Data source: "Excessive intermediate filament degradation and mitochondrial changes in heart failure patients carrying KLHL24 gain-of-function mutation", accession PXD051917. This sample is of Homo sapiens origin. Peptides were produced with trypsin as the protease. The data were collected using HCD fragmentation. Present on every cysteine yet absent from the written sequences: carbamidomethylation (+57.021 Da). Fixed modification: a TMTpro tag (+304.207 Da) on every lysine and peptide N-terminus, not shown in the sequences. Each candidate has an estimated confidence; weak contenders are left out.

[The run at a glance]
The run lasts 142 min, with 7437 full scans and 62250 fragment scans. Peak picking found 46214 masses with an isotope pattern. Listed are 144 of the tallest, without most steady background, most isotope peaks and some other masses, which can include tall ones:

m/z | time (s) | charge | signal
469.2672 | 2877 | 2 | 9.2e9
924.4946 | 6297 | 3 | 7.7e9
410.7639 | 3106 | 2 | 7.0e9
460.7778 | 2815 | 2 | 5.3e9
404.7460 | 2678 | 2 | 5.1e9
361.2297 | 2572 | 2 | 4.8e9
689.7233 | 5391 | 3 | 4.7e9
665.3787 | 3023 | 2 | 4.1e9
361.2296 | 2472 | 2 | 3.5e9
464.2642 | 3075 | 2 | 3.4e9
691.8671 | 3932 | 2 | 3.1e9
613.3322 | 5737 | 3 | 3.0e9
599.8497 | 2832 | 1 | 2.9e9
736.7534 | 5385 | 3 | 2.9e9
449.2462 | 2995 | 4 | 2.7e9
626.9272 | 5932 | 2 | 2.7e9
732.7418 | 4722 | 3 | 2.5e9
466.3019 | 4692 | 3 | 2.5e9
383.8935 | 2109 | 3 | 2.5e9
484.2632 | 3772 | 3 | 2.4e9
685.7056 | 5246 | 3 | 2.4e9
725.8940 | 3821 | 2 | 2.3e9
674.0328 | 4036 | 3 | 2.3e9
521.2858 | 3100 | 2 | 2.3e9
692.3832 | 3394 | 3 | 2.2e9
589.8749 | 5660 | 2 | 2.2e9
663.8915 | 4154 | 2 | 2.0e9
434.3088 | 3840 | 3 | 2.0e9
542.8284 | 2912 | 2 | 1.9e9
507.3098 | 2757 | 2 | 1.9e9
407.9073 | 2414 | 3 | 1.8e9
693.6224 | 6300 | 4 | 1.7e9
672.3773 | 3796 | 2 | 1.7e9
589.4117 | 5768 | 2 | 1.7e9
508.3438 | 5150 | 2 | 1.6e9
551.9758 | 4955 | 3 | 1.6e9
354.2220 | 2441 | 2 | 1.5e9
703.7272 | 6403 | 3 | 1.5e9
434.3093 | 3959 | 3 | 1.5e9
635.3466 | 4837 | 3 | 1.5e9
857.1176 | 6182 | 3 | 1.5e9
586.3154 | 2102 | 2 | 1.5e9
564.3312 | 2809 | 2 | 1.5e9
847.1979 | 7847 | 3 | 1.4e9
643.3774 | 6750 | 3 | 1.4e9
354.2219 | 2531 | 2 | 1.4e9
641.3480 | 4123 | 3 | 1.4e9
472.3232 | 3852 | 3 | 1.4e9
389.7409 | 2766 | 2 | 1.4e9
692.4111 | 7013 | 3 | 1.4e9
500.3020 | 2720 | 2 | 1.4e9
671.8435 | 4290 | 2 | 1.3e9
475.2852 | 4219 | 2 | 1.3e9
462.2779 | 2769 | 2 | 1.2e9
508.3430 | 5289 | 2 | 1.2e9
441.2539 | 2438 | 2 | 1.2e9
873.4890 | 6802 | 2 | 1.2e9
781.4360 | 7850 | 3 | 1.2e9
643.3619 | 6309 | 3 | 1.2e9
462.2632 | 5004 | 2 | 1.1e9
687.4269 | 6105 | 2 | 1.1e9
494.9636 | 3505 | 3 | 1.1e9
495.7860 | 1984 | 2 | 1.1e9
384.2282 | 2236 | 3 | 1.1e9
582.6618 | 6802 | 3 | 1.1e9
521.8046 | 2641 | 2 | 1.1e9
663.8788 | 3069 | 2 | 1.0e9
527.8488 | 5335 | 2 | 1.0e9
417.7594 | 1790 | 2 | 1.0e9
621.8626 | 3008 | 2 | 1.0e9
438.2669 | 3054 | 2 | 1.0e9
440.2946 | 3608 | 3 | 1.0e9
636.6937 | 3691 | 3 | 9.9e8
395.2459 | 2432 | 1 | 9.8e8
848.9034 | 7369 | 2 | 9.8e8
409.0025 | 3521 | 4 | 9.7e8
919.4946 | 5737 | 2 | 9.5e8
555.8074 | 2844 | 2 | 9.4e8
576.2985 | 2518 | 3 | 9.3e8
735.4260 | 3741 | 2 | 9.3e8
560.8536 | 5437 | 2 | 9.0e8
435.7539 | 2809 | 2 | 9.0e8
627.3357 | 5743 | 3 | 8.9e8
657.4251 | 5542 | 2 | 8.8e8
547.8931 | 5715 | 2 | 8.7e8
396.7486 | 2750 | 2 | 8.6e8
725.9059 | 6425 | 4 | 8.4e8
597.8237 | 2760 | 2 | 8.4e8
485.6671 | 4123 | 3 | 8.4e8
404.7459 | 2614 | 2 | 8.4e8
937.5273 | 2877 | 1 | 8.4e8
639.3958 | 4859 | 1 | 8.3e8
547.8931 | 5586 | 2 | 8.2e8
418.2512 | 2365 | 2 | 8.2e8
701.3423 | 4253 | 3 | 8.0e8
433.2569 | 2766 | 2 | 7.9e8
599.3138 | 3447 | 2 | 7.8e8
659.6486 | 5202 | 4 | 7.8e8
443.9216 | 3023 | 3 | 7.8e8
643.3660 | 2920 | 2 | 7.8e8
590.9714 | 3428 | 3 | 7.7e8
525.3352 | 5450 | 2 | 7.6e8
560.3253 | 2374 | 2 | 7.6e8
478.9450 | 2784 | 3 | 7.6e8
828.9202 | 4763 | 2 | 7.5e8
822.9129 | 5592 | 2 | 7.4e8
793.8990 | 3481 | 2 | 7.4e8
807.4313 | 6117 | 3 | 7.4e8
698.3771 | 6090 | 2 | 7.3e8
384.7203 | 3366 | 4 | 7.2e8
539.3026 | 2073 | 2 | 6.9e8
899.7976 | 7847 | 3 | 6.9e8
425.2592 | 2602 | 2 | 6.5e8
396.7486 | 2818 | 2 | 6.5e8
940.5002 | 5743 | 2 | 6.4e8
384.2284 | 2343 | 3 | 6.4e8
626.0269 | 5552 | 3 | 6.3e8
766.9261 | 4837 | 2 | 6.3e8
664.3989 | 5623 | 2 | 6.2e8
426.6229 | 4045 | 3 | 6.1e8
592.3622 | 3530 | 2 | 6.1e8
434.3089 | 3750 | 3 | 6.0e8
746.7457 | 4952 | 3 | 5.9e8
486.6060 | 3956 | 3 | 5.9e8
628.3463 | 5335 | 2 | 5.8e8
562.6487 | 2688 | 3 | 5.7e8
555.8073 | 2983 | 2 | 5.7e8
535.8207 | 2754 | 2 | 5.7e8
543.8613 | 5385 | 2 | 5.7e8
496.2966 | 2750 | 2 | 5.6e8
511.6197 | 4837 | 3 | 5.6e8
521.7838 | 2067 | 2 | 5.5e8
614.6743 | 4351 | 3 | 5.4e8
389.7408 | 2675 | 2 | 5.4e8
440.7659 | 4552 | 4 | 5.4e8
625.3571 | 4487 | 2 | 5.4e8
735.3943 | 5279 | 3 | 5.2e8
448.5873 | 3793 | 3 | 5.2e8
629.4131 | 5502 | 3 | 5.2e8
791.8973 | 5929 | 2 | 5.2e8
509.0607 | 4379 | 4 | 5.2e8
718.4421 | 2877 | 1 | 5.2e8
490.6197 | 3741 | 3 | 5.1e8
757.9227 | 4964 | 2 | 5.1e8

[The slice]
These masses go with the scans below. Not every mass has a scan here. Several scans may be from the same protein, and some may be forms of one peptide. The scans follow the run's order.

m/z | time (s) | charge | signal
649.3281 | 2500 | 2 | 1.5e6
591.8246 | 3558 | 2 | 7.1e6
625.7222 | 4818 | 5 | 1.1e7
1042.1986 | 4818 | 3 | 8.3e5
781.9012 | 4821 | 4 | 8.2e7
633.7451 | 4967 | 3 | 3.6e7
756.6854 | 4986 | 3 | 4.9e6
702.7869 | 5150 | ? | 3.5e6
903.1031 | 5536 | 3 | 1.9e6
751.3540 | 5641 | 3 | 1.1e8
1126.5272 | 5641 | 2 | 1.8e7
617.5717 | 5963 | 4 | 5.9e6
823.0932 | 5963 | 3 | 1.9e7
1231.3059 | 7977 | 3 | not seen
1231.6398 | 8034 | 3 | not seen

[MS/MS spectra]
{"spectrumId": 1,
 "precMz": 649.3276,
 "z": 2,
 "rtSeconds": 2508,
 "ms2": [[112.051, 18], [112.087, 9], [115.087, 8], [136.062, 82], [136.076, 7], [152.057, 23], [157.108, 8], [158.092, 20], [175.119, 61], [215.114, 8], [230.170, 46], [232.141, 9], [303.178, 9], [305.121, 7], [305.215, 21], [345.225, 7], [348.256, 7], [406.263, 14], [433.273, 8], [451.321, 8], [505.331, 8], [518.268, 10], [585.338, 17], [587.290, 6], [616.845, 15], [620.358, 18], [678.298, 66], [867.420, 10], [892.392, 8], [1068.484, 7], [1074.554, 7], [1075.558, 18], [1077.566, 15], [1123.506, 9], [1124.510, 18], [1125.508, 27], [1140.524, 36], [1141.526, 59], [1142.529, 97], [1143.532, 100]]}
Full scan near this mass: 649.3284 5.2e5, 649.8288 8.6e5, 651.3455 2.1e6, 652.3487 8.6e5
Best match: TVDCSQAGR (prob. 99%)
From: Filamin-C (FLNC, Q14315)
Marked peaks:
y1: 175.12
y2: 232.14
y3: 303.18
y5: 518.27
y6: 678.30
y8: 892.39
b1: 406.26
b2: 505.33
b3: 620.36
b5: 867.42
y1-H2O: 157.11
y1-NH3: 158.09
y2-NH3: 215.11
Imm-R-NH3: 112.09
cleaved tag: 305.22

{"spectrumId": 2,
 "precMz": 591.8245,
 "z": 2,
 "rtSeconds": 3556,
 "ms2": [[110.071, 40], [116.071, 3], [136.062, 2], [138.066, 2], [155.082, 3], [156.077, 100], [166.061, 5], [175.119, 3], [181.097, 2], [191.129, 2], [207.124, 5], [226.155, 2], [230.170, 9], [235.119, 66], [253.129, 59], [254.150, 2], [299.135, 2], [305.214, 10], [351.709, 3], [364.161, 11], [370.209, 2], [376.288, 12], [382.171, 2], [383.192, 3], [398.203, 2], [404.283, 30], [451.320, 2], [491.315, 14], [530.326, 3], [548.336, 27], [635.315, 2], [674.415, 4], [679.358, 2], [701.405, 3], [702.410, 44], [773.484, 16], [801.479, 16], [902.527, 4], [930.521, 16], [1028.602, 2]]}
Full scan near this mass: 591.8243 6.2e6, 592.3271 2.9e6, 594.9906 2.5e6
Best match: VSGPGVEPH (prob. 99%)
From: Filamin-C (FLNC, Q14315)
Marked peaks:
y1: 156.08
y2: 253.13
y3: 382.17
y6: 635.32
b1: 404.28
b2: 491.32
b3: 548.34
b5: 702.41
b6: 801.48
b7: 930.52
y1-H2O: 138.07
y2-H2O: 235.12
y3-H2O: 364.16
b3-H2O: 530.33
a1: 376.29
a5: 674.42
a6: 773.48
a7: 902.53
internal GP: 155.08
internal PGV: 254.15
internal SGPG: 299.14
internal PGVE: 383.19
Imm-H: 110.07
cleaved tag: 305.21

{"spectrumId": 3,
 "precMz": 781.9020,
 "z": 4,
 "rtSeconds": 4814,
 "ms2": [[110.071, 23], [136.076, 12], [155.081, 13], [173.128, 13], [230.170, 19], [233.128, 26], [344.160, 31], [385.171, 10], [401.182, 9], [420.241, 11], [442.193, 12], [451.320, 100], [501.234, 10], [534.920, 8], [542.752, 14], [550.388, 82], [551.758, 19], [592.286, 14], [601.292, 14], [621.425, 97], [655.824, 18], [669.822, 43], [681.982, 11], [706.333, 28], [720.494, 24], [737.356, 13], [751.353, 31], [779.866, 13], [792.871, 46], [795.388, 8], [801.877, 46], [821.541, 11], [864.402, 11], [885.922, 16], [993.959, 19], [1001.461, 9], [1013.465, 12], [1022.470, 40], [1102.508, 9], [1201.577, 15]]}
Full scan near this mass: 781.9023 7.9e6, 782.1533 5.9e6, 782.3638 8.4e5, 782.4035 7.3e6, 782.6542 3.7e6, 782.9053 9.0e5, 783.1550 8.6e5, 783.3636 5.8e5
Best match: DNGDGTHTVHYTPATDGPYTVAVK (prob. 99%)
From: Filamin-C (FLNC, Q14315)
Marked peaks:
y1: 451.32
y2: 550.39
y3: 621.43
y4: 720.49
y5: 821.54
b1: 420.24
b4: 706.33
b6: 864.40
b7: 1001.46
b7++: 501.23
b8: 1102.51
b8++: 551.76
b9: 1201.58
b9++: 601.29
b10++: 669.82
b11++: 751.35
b12++: 801.88
b12+++: 534.92
b14++: 885.92
b16++: 993.96
b17++: 1022.47
b17+++: 681.98
b8-H2O++: 542.75
b9-H2O++: 592.29
b12-H2O++: 792.87
b17-H2O++: 1013.47
internal GP: 155.08
internal PATD: 385.17
internal PATDG: 442.19
Imm-H: 110.07
Imm-Y: 136.08

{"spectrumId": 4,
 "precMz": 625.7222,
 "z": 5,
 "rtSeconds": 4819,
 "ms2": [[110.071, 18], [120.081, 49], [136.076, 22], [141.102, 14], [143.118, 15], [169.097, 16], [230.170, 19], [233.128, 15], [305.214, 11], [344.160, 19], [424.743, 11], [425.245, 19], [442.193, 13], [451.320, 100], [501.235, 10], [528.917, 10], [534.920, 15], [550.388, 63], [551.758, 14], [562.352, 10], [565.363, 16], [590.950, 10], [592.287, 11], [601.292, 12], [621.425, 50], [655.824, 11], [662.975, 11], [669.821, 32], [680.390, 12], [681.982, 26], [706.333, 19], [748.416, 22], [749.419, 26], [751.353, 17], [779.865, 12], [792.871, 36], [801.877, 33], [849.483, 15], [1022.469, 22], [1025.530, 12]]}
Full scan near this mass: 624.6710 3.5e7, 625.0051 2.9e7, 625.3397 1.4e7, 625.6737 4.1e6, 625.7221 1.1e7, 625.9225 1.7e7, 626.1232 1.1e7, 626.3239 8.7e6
The same neutral mass as scan 3, in a different charge state and at about the same time. The peaks in common include that scan's b11++, b12++, b12+++, b17++, b17+++, y1, y2 and y3.
Best match: DNGDGTHTVHYTPATDGPYTVAVK (prob. 99%)
From: Filamin-C (FLNC, Q14315)
Marked peaks:
y1: 451.32
y2: 550.39
y3: 621.43
b4: 706.33
b7++: 501.24
b8++: 551.76
b9++: 601.29
b10++: 669.82
b11++: 751.35
b12++: 801.88
b12+++: 534.92
b14+++: 590.95
b16+++: 662.98
b17++: 1022.47
b17+++: 681.98
b9-H2O++: 592.29
b12-H2O++: 792.87
internal PA-CO: 141.10
internal PA: 169.10
internal PATDG: 442.19
Imm-H: 110.07
Imm-Y: 136.08
cleaved tag: 305.21

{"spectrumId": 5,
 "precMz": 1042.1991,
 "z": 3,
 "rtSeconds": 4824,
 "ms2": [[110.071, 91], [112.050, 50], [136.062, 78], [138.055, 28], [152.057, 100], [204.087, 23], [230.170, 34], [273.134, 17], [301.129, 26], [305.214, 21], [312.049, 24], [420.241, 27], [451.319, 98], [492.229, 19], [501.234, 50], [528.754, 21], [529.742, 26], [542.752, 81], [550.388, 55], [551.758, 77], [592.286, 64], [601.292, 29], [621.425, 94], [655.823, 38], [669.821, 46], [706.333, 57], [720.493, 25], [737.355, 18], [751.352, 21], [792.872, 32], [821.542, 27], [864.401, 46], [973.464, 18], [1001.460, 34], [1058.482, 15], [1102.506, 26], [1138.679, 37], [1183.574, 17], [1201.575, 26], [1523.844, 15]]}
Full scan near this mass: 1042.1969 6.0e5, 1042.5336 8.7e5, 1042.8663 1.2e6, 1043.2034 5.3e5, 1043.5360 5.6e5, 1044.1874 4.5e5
Same neutral mass as scan 4, at another charge and at about the same time. The peaks in common include that scan's b7++, b8++, b9++, b10++, b11++, y1, y2 and y3.
Best match: DNGDGTHTVHYTPATDGPYTVAVK (prob. 99%)
From: Filamin-C (FLNC, Q14315)
Marked peaks:
y1: 451.32
y2: 550.39
y3: 621.43
y4: 720.49
y5: 821.54
y8: 1138.68
b1: 420.24
b4: 706.33
b6: 864.40
b7: 1001.46
b7++: 501.23
b8: 1102.51
b8++: 551.76
b9: 1201.58
b9++: 601.29
b10++: 669.82
b11++: 751.35
b7-H2O++: 492.23
b8-H2O++: 542.75
b9-H2O: 1183.57
b9-H2O++: 592.29
b12-H2O++: 792.87
a7: 973.46
internal HY-CO: 273.13
internal HY: 301.13
Imm-H: 110.07
cleaved tag: 305.21

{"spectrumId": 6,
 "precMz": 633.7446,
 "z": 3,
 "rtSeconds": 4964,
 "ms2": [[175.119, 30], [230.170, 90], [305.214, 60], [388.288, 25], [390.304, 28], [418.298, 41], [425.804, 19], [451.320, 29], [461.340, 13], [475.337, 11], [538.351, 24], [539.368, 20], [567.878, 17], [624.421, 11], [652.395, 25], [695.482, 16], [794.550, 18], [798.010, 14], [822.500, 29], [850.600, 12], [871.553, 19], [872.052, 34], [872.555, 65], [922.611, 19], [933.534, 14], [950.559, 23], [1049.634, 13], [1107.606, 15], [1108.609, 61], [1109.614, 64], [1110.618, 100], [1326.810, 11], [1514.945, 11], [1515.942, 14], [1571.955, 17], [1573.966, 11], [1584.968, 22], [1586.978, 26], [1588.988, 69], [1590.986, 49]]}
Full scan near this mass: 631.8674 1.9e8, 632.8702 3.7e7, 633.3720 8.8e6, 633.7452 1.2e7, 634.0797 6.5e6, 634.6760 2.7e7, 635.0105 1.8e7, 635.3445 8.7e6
Best match: IKVQGLNSK (prob. 99%)
From: Filamin-C (FLNC, Q14315)
Marked peaks:
y1: 451.32
y2: 538.35
y3: 652.40
y5: 822.50
y6: 950.56
y7: 1049.63
b1: 418.30
b2: 850.60
b2++: 425.80
b3++: 475.34
b4++: 539.37
b5++: 567.88
b6++: 624.42
y6-NH3: 933.53
a1: 390.30
cleaved tag: 305.21

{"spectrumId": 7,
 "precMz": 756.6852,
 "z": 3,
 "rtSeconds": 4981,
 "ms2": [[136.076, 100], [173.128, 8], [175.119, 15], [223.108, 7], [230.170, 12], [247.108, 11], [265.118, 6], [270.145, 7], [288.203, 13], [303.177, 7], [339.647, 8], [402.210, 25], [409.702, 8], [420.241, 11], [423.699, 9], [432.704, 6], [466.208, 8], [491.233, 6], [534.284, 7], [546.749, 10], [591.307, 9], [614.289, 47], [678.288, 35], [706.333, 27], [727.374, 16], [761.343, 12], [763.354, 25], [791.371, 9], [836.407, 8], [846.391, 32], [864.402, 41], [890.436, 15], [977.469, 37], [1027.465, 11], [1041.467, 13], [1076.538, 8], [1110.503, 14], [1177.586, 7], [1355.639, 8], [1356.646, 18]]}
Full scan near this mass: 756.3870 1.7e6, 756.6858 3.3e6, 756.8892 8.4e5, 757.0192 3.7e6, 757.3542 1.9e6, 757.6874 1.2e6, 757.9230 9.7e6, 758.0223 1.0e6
Best match: DNGDGTYTVSYLPDM[Oxidation]SGR (prob. 99%)
From: Filamin-C (FLNC, Q14315)
Marked peaks:
y1: 175.12
y4: 466.21
y6: 678.29
y6++: 339.65
y7: 791.37
y9: 1041.47
b1: 420.24
b2: 534.28
b3: 591.31
b4: 706.33
b5: 763.35
b6: 864.40
b7: 1027.47
y4-CH4SO: 402.21
y6-CH4SO: 614.29
y7-CH4SO: 727.37
y8-CH4SO: 890.44
y9-CH4SO: 977.47
y10-CH4SO: 1076.54
y11-CH4SO: 1177.59
b6-H2O: 846.39
b8-H2O: 1110.50
a6: 836.41
internal TY-H2O: 247.11
internal TY: 265.12
Imm-Y: 136.08

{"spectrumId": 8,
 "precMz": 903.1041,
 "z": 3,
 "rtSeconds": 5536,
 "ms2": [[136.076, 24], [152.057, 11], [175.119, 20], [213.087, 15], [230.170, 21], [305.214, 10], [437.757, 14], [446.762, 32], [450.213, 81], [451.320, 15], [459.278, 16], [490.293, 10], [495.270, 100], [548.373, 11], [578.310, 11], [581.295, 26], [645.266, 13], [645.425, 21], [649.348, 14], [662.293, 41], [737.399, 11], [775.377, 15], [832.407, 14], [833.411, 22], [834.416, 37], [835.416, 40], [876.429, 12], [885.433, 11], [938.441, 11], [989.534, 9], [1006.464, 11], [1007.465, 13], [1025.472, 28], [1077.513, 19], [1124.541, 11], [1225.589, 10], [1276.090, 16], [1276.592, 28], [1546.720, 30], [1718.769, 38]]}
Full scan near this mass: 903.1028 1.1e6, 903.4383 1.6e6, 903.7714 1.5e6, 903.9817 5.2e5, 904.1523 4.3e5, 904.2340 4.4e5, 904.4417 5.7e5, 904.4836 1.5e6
Best match: ANIRDN[Deamidated]GDGTYTVSYLPDMSGR (prob. 99%)
From: Filamin-C (FLNC, Q14315)
Marked peaks:
y1: 175.12
y4: 450.21
y6: 662.29
y7: 775.38
y8: 938.44
y9: 1025.47
y10: 1124.54
y11: 1225.59
y14: 1546.72
y16: 1718.77
b2: 490.29
b5++: 437.76
b6: 989.53
b6++: 495.27
b8++: 581.30
b14++: 885.43
y6-NH3: 645.27
y9-H2O: 1007.47
b13-NH3++: 833.41
b14-H2O++: 876.43
internal PD: 213.09
Imm-Y: 136.08
cleaved tag: 305.21

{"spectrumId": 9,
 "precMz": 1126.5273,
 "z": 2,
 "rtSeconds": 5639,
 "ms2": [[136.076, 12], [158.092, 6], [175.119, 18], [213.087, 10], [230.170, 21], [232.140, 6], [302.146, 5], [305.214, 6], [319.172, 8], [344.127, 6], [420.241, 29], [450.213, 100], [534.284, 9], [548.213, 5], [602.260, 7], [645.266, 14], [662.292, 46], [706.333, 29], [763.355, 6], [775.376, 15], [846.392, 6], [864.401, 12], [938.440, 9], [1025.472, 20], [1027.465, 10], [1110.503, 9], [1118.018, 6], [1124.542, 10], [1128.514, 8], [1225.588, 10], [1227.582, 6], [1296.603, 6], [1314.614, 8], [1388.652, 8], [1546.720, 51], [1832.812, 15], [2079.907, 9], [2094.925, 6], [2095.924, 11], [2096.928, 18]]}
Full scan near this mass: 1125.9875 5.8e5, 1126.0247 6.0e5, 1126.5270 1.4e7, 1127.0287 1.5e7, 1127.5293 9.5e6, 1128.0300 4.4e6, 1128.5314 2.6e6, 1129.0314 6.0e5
Relative to scan 7, this peptide measures about 15.99 Da lighter. The peaks in common include scan 7's b1, b2, b4, b5, b6, b7 and y1. Moved by the same mass: scan 7's y4 to 450.21, y6 to 662.29, y7 to 775.38, y9 to 1025.47.
Best match: DNGDGTYTVSYLPDMSGR (prob. 99%)
From: Filamin-C (FLNC, Q14315)
Marked peaks:
y1: 175.12
y2: 232.14
y3: 319.17
y4: 450.21
y6: 662.29
y7: 775.38
y8: 938.44
y9: 1025.47
y10: 1124.54
y11: 1225.59
y12: 1388.65
y14: 1546.72
y17: 1832.81
b1: 420.24
b2: 534.28
b4: 706.33
b5: 763.36
b6: 864.40
b7: 1027.47
b8: 1128.51
b9: 1227.58
b10: 1314.61
y1-NH3: 158.09
y3-NH3: 302.15
y5-NH3: 548.21
y6-NH3: 645.27
b6-H2O: 846.39
b8-H2O: 1110.50
b10-H2O: 1296.60
precursor-NH3++: 1118.02
internal PD: 213.09
internal PDM: 344.13
Imm-Y: 136.08
cleaved tag: 305.21

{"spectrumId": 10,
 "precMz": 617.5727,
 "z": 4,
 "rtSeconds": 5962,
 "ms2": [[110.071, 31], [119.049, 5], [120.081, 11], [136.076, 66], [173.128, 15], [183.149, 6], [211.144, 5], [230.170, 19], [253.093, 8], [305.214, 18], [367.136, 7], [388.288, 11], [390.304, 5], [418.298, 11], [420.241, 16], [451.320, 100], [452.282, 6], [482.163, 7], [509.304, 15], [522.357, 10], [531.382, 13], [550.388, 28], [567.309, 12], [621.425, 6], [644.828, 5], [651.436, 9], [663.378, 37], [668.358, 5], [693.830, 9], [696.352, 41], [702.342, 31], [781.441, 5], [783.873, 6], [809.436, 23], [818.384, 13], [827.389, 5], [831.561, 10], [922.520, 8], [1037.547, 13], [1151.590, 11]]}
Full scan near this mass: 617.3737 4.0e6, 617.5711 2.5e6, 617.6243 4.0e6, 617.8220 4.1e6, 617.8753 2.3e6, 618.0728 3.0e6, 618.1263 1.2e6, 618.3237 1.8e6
Best match: DFEIIDNHDYSYTVK (prob. 99%)
From: Filamin-C (FLNC, Q14315)
Marked peaks:
y1: 451.32
y2: 550.39
y3: 651.44
b1: 420.24
b2: 567.31
b3: 696.35
b4: 809.44
b5: 922.52
b6: 1037.55
b7: 1151.59
b8++: 644.83
b9++: 702.34
b10++: 783.87
b11++: 827.39
b9-NH3++: 693.83
b11-H2O++: 818.38
a3: 668.36
a4: 781.44
internal HD: 253.09
internal DNH: 367.14
internal DNHD: 482.16
Imm-H: 110.07
Imm-F: 120.08
Imm-Y: 136.08
cleaved tag: 305.21

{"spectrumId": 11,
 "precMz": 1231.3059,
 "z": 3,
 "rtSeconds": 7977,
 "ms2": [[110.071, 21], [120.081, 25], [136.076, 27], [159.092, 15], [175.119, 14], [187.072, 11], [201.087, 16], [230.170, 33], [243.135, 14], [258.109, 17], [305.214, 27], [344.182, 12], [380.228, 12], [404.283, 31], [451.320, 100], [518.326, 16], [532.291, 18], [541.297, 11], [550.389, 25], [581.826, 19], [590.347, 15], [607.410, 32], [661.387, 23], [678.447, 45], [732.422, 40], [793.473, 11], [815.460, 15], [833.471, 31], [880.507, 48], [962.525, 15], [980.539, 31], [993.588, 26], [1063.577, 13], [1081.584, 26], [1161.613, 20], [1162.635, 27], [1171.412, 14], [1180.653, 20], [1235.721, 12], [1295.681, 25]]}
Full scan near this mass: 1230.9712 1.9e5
Best match: VGEAATFTVDCSEAGEAELTIEILSDAGVK as its M+1 isotope (prob. 99%)
From: Filamin-C (FLNC, Q14315)
Marked peaks:
y1: 451.32
y2: 550.39
y3: 607.41
y4: 678.45
y5: 793.47
y6: 880.51
y7: 993.59
y9: 1235.72
b1: 404.28
b3: 590.35
b4: 661.39
b5: 732.42
b6: 833.47
b7: 980.54
b8: 1081.58
b9: 1180.65
b10: 1295.68
b6-H2O: 815.46
b7-H2O: 962.53
b8-H2O: 1063.58
b9-H2O: 1162.64
internal GE: 187.07
internal EA: 201.09
internal EL: 243.14
internal GEA: 258.11
internal ELT: 344.18
Imm-F: 120.08
cleaved tag: 305.21

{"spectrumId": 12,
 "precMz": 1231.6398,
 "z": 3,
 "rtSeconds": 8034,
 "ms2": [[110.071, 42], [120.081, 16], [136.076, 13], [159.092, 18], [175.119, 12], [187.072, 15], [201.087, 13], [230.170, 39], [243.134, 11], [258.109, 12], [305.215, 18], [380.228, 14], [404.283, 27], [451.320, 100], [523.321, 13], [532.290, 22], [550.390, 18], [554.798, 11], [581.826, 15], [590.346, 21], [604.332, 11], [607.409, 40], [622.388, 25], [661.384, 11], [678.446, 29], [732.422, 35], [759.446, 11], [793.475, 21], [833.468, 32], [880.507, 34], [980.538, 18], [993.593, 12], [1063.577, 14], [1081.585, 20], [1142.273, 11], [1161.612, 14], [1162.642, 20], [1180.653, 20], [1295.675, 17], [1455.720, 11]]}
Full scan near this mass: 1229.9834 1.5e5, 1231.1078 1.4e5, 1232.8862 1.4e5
Best match: VGEAATFTVDCSEAGEAELTIEILSDAGVK as its M+2 isotope (prob. 99%)
From: Filamin-C (FLNC, Q14315)
Marked peaks:
y1: 451.32
y2: 550.39
y3: 607.41
y4: 678.45
y5: 793.48
y6: 880.51
y7: 993.59
b1: 404.28
b3: 590.35
b4: 661.38
b5: 732.42
b6: 833.47
b7: 980.54
b8: 1081.59
b9: 1180.65
b10: 1295.68
b11: 1455.72
b8-H2O: 1063.58
b9-H2O: 1162.64
internal GE: 187.07
internal EA: 201.09
internal EL: 243.13
internal GEA: 258.11
Imm-F: 120.08
cleaved tag: 305.22

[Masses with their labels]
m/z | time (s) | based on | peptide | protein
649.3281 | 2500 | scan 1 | TVDCSQAGR | FLNC
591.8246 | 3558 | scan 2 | VSGPGVEPH | FLNC
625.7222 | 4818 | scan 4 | DNGDGTHTVHYTPATDGPYTVAVK | FLNC
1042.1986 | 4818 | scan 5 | DNGDGTHTVHYTPATDGPYTVAVK | FLNC
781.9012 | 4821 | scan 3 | DNGDGTHTVHYTPATDGPYTVAVK | FLNC
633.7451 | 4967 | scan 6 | IKVQGLNSK | FLNC
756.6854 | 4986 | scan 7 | DNGDGTYTVSYLPDM[Oxidation]SGR | FLNC
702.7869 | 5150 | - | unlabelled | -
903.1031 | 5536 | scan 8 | ANIRDN[Deamidated]GDGTYTVSYLPDMSGR | FLNC
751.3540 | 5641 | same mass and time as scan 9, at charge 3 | DNGDGTYTVSYLPDMSGR | FLNC
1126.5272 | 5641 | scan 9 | DNGDGTYTVSYLPDMSGR | FLNC
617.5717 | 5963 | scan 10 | DFEIIDNHDYSYTVK | FLNC
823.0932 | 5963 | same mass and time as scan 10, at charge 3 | DFEIIDNHDYSYTVK | FLNC
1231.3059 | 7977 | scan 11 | VGEAATFTVDCSEAGEAELTIEILSDAGVK as its M+1 isotope | FLNC
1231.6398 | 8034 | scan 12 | VGEAATFTVDCSEAGEAELTIEILSDAGVK as its M+2 isotope | FLNC

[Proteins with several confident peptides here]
- Scans 1, 2, 3, 4, 5, 6, 7, 8, 9, 10, 11 and 12: 8 peptides of Filamin-C (FLNC, Q14315). These scans cover residues 917-931, 969-977, 1170-1199, 1255-1263, 1466-1474, 1495-1518 and 1588-1609 of its 2725 residues.